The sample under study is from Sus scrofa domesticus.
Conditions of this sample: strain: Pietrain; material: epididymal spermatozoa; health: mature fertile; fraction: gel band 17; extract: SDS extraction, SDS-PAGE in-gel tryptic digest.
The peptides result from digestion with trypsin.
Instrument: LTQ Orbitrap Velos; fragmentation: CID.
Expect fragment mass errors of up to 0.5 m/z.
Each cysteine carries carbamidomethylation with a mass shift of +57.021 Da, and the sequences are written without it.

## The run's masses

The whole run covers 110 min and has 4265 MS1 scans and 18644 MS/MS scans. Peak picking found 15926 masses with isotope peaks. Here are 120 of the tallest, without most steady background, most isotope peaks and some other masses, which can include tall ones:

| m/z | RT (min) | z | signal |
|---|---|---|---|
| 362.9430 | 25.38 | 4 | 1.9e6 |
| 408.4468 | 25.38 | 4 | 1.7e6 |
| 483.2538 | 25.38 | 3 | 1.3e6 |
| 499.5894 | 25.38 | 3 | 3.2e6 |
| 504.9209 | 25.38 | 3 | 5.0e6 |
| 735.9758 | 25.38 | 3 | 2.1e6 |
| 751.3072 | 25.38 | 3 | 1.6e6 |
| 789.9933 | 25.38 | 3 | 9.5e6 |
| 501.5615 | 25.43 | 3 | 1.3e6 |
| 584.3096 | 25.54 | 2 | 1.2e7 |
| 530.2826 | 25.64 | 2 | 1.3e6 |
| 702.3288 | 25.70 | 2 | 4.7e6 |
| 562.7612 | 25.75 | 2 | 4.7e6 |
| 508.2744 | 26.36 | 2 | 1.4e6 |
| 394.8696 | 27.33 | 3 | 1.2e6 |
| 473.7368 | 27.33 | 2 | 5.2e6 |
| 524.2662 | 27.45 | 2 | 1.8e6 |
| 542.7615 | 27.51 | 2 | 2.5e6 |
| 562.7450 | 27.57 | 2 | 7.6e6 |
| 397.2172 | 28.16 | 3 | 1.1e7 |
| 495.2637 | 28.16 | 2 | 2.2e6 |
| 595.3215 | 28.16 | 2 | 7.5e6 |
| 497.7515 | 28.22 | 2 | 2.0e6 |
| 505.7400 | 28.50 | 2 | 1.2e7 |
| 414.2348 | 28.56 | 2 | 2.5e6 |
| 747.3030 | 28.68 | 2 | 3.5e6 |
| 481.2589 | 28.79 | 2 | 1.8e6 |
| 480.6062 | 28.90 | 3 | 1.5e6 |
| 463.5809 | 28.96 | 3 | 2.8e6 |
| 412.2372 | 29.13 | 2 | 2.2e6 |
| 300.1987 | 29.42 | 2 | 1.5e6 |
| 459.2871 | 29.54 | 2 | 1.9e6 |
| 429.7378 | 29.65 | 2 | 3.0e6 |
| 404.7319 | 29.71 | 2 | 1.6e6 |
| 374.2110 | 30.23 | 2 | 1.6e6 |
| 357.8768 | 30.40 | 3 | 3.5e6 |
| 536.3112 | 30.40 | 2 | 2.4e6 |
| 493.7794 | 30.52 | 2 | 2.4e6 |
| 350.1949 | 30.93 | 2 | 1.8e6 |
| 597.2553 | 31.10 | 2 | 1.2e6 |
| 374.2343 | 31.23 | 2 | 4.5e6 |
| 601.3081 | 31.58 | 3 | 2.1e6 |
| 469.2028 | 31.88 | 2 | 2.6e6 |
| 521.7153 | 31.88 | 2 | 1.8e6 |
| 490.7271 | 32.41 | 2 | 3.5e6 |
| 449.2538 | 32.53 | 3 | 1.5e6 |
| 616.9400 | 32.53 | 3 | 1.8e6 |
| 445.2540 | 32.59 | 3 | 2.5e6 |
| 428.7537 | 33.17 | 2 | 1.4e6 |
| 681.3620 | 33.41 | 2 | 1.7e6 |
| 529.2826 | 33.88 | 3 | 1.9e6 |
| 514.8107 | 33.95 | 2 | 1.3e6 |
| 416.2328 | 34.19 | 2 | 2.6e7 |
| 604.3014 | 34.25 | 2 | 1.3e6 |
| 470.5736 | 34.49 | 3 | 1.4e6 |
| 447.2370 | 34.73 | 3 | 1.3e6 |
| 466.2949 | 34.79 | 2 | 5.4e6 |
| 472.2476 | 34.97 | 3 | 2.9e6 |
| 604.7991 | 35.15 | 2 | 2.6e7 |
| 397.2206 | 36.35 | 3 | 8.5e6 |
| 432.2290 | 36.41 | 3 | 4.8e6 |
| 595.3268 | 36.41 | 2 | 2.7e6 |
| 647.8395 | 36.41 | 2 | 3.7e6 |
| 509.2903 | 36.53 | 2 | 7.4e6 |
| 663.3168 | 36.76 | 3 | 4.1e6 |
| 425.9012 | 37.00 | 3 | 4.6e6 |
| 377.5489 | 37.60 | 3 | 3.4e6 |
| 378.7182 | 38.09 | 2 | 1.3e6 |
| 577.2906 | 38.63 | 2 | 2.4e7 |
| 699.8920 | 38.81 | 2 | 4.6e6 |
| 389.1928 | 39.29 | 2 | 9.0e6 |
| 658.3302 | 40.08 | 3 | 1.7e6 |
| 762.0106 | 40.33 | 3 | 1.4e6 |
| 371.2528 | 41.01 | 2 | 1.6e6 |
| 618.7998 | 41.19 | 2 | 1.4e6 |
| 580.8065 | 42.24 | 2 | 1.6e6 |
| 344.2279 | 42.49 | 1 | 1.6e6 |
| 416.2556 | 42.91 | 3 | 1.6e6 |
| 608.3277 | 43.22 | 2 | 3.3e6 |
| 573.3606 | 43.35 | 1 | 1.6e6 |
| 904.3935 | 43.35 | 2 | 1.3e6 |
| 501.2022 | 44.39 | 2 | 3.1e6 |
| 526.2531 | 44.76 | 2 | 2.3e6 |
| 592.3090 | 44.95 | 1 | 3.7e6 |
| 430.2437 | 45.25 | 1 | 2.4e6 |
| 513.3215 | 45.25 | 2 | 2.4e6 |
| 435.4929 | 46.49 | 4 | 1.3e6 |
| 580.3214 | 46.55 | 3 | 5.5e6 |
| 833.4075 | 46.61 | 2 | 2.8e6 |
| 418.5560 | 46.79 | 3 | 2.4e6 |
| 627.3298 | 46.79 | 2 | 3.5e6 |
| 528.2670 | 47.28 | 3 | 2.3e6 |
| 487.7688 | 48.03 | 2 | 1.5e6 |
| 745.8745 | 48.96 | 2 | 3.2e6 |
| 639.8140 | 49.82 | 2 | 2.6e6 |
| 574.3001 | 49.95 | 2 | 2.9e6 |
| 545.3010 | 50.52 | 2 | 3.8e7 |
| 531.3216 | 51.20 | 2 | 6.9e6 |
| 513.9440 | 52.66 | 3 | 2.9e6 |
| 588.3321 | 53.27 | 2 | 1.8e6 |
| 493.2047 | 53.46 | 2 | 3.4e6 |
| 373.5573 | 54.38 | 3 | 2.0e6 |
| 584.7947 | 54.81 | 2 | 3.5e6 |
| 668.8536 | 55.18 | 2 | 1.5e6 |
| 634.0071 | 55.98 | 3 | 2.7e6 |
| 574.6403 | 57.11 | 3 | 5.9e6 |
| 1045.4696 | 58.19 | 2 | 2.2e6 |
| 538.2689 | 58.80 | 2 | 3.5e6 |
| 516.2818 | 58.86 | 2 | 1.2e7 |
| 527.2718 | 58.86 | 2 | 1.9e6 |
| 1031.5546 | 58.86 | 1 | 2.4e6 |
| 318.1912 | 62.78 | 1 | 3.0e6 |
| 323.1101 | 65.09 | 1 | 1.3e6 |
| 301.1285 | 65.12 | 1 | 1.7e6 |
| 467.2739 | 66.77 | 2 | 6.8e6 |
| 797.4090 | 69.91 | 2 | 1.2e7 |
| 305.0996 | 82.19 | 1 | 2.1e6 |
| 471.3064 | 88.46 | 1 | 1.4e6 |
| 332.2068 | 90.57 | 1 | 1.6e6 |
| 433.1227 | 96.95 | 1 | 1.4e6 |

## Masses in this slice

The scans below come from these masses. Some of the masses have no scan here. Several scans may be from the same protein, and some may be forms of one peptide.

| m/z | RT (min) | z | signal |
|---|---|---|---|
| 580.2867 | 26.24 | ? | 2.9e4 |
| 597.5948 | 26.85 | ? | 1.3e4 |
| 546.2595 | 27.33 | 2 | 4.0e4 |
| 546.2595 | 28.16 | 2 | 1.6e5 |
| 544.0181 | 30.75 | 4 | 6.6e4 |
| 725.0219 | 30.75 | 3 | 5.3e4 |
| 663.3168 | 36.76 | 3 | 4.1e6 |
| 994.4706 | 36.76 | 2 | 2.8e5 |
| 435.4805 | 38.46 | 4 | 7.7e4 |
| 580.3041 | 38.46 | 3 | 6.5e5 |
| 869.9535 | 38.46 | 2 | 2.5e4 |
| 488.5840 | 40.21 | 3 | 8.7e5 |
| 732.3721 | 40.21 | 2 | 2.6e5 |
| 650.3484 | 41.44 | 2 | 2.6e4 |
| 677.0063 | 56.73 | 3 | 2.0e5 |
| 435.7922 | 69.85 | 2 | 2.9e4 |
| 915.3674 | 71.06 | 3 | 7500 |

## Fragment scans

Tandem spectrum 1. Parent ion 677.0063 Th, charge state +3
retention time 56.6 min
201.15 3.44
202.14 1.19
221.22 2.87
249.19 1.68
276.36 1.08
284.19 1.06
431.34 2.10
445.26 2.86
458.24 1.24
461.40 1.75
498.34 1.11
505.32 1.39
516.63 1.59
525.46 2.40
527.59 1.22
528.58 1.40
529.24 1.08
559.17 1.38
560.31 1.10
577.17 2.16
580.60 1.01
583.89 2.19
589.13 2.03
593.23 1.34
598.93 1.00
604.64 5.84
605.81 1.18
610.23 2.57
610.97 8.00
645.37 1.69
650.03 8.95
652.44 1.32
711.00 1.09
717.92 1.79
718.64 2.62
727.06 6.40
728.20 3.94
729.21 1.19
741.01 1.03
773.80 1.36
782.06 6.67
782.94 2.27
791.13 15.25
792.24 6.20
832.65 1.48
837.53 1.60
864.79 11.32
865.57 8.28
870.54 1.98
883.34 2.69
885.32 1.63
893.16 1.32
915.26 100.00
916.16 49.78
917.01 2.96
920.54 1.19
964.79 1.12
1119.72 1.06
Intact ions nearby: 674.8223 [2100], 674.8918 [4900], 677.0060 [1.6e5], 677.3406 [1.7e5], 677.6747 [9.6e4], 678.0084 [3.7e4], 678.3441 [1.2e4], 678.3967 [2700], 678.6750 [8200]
Candidate peptides: {"TVTFQQFQEAM[Oxidation]KELGQK": "99%"}
What each peak is: 445.26 y4 | 525.46 y9^2 | 589.13 y10^2 +Q | 727.06 y12^2 +QF | 791.13 y13^2 +Q | 864.79 y14^2 +F | 915.26 y15^2 +T | 201.15 b2 +TV | 577.17 b5 +TFQ | 782.06 y13-18^2 | 431.34 b4-18

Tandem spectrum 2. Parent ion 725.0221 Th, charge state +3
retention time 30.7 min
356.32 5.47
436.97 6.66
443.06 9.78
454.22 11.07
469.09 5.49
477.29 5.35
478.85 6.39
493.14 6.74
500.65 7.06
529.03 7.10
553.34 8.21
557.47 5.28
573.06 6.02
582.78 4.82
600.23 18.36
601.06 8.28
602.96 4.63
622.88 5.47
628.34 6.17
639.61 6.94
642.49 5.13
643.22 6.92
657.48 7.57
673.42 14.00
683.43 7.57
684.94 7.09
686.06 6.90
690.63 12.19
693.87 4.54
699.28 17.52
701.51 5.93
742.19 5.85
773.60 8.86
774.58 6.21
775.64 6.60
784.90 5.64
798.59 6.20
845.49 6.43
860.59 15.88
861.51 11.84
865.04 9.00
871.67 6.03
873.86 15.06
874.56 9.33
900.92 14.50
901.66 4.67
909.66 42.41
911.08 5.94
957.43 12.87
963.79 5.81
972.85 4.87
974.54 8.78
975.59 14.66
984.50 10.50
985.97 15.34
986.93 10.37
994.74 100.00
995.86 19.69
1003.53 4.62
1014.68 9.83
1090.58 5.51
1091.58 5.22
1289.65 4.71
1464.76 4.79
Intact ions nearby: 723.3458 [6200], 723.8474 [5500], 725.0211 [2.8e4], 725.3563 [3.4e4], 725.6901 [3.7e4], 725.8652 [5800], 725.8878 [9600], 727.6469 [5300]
Candidate peptides: {"GKGIAGREDVTDNSGYVSGYK": "99%"}
What each peak is: 454.22 y4 | 553.34 y5 +V | 773.60 y7 +GY | 974.54 y9 +NS | 1289.65 y12 +VTD | 845.49 y15^2 +RED | 873.86 y16^2 +G | 909.66 y17^2 +A | 994.74 y19^2 +GI | 356.32 b4 | 443.06 b9^2 | 600.23 b12^2 +VTD | 699.28 y6-17 | 865.04 y16-18^2 | 860.59 y8 or b17^2

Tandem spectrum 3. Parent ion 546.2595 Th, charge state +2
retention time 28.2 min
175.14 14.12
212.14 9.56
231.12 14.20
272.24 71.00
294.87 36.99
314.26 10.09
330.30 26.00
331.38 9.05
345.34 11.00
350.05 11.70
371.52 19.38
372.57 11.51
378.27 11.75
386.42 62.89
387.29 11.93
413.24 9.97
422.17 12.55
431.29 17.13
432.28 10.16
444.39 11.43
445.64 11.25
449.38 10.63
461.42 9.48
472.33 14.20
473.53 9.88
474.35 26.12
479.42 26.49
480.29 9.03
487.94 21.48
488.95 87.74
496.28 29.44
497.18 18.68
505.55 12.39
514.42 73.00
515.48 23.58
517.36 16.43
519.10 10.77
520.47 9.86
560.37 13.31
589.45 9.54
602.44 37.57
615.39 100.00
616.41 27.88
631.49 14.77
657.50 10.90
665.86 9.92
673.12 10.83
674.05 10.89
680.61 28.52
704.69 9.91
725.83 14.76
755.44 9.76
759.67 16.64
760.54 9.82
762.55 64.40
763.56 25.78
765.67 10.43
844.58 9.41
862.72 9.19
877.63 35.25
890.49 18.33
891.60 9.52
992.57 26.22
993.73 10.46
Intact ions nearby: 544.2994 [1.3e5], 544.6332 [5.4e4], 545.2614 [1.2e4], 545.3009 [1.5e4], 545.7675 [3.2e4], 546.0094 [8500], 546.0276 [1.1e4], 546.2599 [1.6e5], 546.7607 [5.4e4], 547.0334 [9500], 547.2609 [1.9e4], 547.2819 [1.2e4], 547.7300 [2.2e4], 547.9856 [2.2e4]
Candidate peptides: {"VN[Deamidated]DFTQNPR": "98%"}
What each peak is: 175.14 y1 +R | 272.24 y2 +P | 386.42 y3 +N | 514.42 y4 +Q | 615.39 y5 +T | 762.55 y6 +F | 877.63 y7 +D | 992.57 y8 +N[Deamidated] | 330.30 b3 +VN[Deamidated]D | 560.37 b5-18 | 387.29 y3 13C | 515.48 y4 13C | 616.41 y5 13C | 763.56 y6 13C | 993.73 y8 13C

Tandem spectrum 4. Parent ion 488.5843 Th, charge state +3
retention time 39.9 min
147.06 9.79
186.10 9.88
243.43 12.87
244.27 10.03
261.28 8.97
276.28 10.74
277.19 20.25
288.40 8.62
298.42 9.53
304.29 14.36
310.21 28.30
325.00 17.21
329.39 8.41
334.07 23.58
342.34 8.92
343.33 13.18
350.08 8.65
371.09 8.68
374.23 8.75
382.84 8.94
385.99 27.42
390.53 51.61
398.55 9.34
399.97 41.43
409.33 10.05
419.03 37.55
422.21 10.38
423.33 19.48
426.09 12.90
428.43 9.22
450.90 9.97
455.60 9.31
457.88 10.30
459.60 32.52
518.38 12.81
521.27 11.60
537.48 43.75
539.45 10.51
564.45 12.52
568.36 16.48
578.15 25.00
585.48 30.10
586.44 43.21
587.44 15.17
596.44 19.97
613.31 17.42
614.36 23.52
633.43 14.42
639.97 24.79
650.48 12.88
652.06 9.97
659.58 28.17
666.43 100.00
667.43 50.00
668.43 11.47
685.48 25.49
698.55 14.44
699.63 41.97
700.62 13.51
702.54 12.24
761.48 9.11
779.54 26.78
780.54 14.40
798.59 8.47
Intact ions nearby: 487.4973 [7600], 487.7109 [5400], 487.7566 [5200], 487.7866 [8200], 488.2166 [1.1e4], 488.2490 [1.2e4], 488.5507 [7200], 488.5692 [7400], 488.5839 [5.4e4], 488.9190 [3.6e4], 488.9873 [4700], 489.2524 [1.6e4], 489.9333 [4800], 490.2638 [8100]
Candidate peptides: {"GKSPDEALENIYK": "99%"}
What each peak is: 310.21 y2 +YK | 423.33 y3 +I | 537.48 y4 +N | 666.43 y5 +E | 779.54 y6 +L | 390.53 y6^2 | 426.09 y7^2 +A | 596.44 y10^2 +PDE | 639.97 y11^2 +S | 186.10 b2 +GK | 243.43 b5^2 +SPD | 614.36 b6 +E | 685.48 b7 +A | 343.33 b7^2 | 399.97 b8^2 +L | 521.27 b10^2 +EN | 578.15 b11^2 +I | 659.58 b12^2 +Y | 667.43 y5 13C | 780.54 y6 13C

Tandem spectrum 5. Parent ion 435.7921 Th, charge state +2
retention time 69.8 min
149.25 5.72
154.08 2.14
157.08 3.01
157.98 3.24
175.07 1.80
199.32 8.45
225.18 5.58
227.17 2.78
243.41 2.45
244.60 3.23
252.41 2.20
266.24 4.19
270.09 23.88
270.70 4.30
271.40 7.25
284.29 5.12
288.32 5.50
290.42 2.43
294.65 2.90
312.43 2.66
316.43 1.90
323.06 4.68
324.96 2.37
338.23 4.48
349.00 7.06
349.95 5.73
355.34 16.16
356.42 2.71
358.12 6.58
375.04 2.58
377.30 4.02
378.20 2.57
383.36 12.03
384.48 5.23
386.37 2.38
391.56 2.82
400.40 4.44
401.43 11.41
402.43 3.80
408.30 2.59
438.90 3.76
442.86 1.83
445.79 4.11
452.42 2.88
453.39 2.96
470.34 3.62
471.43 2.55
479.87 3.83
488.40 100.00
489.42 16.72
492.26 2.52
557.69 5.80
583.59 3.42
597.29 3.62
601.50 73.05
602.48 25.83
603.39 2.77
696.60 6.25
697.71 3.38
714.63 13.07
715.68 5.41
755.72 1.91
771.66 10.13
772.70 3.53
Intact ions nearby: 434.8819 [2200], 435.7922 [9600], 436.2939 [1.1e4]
Candidate peptides: {"VGILSLLR": "99%"}
What each peak is: 288.32 y2 +LR | 401.43 y3 +L | 488.40 y4 +S | 601.50 y5 +L | 714.63 y6 +I | 771.66 y7 +G | 270.09 b3 +VGI | 452.42 b5-18 | 355.34 a4 | 383.36 b4 or y3-18 | 402.43 y3 13C | 489.42 y4 13C | 602.48 y5 13C | 715.68 y6 13C | 772.70 y7 13C

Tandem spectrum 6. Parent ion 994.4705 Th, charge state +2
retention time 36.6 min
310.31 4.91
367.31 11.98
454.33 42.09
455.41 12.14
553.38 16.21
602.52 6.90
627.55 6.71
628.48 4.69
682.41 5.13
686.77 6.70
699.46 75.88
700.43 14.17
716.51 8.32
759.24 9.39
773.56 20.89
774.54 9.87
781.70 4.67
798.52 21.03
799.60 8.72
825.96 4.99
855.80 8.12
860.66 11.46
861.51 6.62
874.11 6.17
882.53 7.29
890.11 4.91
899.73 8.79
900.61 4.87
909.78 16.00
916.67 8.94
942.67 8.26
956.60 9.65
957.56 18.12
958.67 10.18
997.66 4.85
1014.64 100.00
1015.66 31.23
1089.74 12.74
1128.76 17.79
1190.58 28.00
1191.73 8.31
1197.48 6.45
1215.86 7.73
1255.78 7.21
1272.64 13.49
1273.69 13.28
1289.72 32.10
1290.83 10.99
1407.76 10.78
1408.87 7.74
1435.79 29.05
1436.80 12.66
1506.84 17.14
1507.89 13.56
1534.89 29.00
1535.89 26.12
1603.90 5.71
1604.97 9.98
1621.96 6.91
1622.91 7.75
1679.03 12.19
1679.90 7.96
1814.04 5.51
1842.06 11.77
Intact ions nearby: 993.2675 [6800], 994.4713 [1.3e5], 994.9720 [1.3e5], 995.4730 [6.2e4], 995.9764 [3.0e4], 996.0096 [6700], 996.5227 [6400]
Compared with scan 2, this peptide measures about 185.12 Da lighter. Shared peaks include that scan's y4, y5, y7, y12, y16^2 and y17^2.
Candidate peptides: {"GIAGREDVTDNSGYVSGYK": "99%"}
What each peak is: 310.31 y2 +YK | 367.31 y3 +G | 454.33 y4 +S | 553.38 y5 +V | 716.51 y6 +Y | 773.56 y7 +G | 860.66 y8 +S | 1089.74 y10 +DN | 1190.58 y11 +T | 1289.72 y12 +V | 874.11 y16^2 | 909.78 y17^2 +A | 455.41 b5 | 699.46 b7 +ED | 798.52 b8 +V | 899.73 b9 +T | 1014.64 b10 +D | 1128.76 b11 +N | 1215.86 b12 +S | 1272.64 b13 +G | 1435.79 b14 +Y | 1534.89 b15 +V | 1621.96 b16 +S | 1679.03 b17 +G | 1842.06 b18 +Y | 956.60 y9-18 | 957.56 y9-17 | 682.41 b7-17 | 781.70 b8-17 | 882.53 b9-17 | 997.66 b10-17 | 1255.78 b13-17 | 1603.90 b16-18 | 1407.76 a14 | 1506.84 a15 | 1814.04 a18 | 700.43 b7 13C | 774.54 y7 13C | 799.60 b8 13C | 861.51 y8 13C | 900.61 b9 13C | 958.67 y9-17 13C | 1015.66 b10 13C | 1191.73 y11 13C | 1273.69 b13 13C | 1290.83 y12 13C | 1436.80 b14 13C | 1535.89 b15 13C | 1622.91 b16 13C | 1679.90 b17 13C

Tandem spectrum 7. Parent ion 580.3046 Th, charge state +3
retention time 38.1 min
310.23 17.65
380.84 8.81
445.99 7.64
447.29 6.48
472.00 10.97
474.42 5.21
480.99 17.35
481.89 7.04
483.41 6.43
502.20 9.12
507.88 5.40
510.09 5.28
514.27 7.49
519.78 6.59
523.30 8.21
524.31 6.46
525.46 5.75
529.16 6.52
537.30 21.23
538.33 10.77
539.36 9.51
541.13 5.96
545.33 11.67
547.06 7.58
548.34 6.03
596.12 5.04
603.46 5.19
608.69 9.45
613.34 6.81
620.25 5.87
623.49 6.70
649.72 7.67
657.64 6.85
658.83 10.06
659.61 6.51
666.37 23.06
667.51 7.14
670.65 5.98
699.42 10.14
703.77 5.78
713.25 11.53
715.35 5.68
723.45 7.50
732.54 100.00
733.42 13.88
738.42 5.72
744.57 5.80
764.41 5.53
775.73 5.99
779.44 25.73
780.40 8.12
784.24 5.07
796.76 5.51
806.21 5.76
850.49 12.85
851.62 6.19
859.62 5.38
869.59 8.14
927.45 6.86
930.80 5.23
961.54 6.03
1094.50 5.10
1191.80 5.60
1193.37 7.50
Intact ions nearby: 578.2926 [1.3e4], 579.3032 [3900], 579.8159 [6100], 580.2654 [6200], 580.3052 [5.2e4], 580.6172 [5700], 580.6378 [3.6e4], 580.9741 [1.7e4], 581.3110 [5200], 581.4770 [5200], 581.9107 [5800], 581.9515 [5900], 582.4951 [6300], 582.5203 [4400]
Compared with scan 4, the neutral mass is about 275.16 Da heavier. Recurring here: that scan's y2, y4, y5 and y6. Shifted by that mass, divided by the ion's charge: scan 4's b5^2 to 380.84 (b7^2 here), b7^2 to 480.99 (b9^2 here), b10^2 to 658.83 (b12^2 here), b11^2 to 715.35 (b13^2 here).
Candidate peptides: {"FKGKSPDEALENIYK": "99%"}
What each peak is: 310.23 y2 +YK | 537.30 y4 +NI | 666.37 y5 +E | 779.44 y6 +L | 850.49 y7 +A | 1094.50 y9 +DE | 732.54 y13^2 | 548.34 b5 | 380.84 b7^2 +PD | 480.99 b9^2 +EA | 658.83 b12^2 +LEN | 715.35 b13^2 +I | 961.54 y8-18 | 472.00 b9-18^2 | 667.51 y5 13C | 780.40 y6 13C | 851.62 y7 13C

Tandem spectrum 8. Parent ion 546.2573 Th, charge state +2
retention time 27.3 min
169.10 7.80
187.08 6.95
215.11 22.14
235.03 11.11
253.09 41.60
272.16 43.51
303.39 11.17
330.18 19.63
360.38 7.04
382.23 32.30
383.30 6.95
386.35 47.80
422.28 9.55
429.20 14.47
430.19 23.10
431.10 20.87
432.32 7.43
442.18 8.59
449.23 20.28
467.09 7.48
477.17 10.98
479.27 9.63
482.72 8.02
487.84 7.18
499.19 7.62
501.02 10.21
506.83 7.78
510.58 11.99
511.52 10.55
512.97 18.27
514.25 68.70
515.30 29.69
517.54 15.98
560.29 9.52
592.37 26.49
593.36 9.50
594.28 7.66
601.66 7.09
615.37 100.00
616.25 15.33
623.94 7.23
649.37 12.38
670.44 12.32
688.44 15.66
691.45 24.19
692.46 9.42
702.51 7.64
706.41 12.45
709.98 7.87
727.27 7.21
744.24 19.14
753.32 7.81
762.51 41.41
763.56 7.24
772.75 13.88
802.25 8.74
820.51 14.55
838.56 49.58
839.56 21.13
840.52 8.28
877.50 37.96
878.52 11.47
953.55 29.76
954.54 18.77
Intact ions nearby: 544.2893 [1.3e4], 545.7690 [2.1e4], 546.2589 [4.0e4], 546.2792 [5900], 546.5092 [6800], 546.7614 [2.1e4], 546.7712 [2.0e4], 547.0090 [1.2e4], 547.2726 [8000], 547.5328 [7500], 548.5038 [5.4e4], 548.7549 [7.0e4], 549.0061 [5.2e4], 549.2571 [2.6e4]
The same precursor as scan 3. Recurring here: that scan's b3, y2, y3, y4, y5, y6 and y7.
Candidate peptides: {"VN[Deamidated]DFTQNPR": "98%"}
What each peak is: 272.16 y2 +PR | 386.35 y3 +N | 514.25 y4 +Q | 615.37 y5 +T | 762.51 y6 +F | 877.50 y7 +D | 215.11 b2 +VN[Deamidated] | 330.18 b3 +D | 477.17 b4 +F | 706.41 b6 +TQ | 820.51 b7 +N | 487.84 y8-18^2 | 560.29 b5-18 | 688.44 b6-18 | 802.25 b7-18 | 187.08 a2 | 515.30 y4 13C | 616.25 y5 13C | 763.56 y6 13C | 878.52 y7 13C

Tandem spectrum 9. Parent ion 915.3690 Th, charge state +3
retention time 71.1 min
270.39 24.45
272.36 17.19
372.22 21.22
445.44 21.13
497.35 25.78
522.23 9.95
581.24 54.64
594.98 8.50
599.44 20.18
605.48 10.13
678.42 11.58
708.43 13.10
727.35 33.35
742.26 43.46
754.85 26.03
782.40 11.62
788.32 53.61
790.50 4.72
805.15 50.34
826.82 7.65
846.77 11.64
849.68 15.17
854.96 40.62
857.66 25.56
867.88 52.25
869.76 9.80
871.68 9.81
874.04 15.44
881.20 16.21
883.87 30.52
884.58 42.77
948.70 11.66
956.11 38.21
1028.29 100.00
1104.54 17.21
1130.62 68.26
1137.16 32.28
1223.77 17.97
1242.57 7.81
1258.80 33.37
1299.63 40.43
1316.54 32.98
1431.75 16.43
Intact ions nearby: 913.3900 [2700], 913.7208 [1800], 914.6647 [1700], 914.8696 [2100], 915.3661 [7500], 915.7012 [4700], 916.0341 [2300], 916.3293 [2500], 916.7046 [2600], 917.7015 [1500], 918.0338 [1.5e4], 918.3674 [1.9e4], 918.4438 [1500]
Candidate peptides: not identified

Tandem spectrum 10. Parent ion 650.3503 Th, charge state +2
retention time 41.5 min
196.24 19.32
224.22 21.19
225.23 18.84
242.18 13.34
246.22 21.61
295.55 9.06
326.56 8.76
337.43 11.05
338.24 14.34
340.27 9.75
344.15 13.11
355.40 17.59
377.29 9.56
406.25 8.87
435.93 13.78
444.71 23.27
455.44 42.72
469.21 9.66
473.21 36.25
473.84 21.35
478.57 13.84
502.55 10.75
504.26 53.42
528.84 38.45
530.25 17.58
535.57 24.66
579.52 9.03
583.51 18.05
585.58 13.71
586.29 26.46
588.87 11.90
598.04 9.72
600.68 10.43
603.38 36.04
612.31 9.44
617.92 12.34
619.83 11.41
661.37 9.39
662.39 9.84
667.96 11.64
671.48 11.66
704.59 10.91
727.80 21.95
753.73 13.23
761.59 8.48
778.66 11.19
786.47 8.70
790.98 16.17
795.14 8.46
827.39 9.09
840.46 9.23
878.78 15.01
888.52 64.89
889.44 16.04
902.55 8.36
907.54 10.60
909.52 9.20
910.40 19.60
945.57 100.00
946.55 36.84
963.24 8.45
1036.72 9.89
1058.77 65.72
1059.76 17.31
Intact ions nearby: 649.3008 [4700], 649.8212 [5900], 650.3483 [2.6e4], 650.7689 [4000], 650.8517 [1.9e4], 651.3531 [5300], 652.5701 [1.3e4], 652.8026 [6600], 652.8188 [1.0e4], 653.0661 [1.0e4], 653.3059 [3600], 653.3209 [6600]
Candidate peptides: {"QLIGPSTVEEAR": "99%"}
What each peak is: 246.22 y2 +AR | 504.26 y4 +EE | 603.38 y5 +V | 888.52 y8 +PST | 945.57 y9 +G | 473.21 y9^2 | 1058.77 y10 +I | 242.18 b2 +QL | 355.40 b3 +I | 224.22 b2-18 | 338.24 b3-17 | 907.54 b9-18 | 889.44 y8 13C | 946.55 y9 13C | 1059.76 y10 13C

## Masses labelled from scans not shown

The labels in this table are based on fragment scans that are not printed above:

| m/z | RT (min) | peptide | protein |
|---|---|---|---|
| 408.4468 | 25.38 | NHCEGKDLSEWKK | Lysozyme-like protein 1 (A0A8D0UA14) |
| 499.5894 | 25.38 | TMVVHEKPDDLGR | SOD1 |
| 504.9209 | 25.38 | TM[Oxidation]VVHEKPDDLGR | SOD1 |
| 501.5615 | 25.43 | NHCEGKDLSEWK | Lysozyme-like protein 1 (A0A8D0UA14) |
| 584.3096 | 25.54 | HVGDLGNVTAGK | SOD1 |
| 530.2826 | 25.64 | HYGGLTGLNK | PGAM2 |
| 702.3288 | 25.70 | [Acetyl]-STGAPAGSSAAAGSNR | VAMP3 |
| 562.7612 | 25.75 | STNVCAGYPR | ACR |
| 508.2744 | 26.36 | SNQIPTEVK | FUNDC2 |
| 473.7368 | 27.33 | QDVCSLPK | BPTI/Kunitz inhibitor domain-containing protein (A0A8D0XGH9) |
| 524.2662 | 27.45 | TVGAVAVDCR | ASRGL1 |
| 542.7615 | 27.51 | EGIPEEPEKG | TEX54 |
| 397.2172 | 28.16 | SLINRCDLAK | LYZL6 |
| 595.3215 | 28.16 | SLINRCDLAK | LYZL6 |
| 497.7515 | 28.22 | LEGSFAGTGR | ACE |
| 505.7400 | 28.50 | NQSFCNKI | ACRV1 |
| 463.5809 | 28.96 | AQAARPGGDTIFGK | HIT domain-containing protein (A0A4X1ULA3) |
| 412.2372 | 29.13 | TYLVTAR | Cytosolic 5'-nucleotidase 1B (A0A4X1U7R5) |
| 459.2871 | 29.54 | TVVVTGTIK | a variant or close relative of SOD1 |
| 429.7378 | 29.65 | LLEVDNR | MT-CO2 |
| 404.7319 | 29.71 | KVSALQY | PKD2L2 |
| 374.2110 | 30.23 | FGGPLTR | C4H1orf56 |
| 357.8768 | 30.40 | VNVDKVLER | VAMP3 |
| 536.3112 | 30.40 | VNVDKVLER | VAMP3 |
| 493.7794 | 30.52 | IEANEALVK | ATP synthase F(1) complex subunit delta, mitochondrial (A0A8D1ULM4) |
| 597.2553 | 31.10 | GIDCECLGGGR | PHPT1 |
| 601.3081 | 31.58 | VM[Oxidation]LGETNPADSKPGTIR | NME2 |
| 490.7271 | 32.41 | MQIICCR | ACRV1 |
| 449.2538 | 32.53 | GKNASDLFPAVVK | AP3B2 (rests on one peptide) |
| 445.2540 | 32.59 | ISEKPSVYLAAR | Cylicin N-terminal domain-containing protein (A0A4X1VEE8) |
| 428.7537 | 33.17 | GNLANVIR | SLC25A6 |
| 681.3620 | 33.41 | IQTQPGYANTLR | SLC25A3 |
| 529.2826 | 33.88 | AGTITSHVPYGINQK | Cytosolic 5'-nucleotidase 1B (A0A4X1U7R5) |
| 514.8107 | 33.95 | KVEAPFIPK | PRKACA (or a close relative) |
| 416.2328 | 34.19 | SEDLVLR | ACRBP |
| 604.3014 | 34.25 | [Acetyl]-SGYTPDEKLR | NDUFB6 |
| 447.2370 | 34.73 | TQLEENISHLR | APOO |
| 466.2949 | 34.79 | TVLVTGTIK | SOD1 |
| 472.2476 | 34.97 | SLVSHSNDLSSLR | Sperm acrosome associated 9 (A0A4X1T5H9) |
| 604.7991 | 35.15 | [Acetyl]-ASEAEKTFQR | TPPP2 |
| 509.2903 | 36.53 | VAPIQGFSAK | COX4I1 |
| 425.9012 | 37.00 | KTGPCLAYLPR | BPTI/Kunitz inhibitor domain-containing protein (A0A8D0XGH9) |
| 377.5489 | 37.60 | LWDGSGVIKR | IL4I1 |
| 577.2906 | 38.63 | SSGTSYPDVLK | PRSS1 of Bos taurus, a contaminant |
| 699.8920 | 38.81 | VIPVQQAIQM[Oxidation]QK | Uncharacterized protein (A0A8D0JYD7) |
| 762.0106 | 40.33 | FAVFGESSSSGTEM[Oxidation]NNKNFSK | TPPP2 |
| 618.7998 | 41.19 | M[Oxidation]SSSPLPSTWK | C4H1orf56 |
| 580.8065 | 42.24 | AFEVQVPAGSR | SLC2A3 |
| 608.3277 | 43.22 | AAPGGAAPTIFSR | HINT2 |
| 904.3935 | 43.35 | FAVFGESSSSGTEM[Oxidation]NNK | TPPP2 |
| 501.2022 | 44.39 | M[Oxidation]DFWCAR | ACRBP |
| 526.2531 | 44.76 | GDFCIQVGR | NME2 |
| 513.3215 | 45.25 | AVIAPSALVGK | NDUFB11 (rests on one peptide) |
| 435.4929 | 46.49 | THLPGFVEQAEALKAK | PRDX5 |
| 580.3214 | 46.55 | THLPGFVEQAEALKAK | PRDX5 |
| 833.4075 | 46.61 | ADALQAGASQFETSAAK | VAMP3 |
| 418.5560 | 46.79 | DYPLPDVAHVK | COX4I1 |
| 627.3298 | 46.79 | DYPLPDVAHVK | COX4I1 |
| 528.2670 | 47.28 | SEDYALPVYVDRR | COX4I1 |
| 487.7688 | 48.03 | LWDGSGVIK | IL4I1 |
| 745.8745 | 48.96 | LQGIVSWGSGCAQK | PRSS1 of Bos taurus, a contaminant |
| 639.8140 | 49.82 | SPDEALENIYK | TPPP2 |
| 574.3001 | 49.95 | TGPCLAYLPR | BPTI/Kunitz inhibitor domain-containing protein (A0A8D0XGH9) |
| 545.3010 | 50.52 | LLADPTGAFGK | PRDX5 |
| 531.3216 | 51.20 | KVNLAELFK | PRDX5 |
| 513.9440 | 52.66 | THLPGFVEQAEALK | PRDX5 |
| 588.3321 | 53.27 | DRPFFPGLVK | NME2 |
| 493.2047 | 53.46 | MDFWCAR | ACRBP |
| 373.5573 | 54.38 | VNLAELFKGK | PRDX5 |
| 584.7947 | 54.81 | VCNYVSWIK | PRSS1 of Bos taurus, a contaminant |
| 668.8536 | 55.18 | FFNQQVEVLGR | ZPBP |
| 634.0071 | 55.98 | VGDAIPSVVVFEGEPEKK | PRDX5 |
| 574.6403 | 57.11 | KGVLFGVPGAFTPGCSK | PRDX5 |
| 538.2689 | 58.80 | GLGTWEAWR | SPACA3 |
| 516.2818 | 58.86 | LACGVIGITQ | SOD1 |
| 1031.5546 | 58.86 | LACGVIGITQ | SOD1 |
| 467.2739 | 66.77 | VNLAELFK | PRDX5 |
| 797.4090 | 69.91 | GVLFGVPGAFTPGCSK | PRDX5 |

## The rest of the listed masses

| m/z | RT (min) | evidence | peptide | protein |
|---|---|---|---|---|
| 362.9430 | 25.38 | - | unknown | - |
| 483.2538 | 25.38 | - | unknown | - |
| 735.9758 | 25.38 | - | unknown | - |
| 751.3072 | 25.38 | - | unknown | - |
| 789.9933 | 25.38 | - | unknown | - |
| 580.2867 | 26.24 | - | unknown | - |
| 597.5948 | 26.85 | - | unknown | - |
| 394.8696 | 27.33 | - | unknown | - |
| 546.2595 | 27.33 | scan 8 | VN[Deamidated]DFTQNPR | ROPN1 |
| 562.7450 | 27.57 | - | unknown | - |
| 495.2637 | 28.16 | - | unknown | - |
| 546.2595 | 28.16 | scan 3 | VN[Deamidated]DFTQNPR | ROPN1 |
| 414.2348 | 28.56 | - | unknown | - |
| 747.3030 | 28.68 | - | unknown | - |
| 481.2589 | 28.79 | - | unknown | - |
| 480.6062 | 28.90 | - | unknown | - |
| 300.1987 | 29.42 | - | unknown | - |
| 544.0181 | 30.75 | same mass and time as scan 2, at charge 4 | GKGIAGREDVTDNSGYVSGYK | TPPP2 |
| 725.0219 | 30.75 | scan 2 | GKGIAGREDVTDNSGYVSGYK | TPPP2 |
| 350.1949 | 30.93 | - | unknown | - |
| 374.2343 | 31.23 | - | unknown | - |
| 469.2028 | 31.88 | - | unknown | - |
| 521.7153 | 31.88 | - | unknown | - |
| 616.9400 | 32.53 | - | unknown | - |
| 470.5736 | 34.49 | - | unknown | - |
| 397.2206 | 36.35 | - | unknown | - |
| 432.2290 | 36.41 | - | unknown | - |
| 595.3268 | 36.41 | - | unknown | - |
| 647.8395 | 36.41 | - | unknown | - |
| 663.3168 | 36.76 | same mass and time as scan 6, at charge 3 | GIAGREDVTDNSGYVSGYK | TPPP2 |
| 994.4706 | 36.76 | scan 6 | GIAGREDVTDNSGYVSGYK | TPPP2 |
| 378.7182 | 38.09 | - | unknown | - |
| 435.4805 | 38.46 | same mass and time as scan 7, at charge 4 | FKGKSPDEALENIYK | TPPP2 |
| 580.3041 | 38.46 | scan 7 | FKGKSPDEALENIYK | TPPP2 |
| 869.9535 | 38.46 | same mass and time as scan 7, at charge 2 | FKGKSPDEALENIYK | TPPP2 |
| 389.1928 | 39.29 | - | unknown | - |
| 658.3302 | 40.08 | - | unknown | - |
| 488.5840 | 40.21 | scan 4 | GKSPDEALENIYK | TPPP2 |
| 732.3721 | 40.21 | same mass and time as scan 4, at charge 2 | GKSPDEALENIYK | TPPP2 |
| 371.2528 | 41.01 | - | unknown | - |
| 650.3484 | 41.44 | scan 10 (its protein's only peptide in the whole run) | QLIGPSTVEEAR | Thioredoxin domain-containing protein 3 (A0A4X1URH2) (rests on one peptide) |
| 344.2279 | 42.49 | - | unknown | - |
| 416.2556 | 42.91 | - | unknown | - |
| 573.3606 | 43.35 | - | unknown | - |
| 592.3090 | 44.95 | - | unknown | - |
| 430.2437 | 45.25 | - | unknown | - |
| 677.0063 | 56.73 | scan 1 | TVTFQQFQEAM[Oxidation]KELGQK | TPPP2 |
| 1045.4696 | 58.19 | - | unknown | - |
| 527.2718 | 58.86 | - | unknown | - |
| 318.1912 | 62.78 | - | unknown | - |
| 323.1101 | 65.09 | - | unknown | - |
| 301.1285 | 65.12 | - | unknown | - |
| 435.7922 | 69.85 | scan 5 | VGILSLLR | MROH2B |
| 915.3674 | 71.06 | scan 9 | unknown | - |
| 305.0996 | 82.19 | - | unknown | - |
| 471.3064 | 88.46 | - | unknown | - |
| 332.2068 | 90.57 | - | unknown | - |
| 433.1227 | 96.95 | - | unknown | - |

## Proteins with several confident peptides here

- Scans 1, 2, 4, 6 and 7: 5 peptides of Tubulin polymerization promoting protein family member 2 (TPPP2, A0A8D0QLY7). These scans cover residues 64-80, 82-96 and 140-160 of its 171 residues.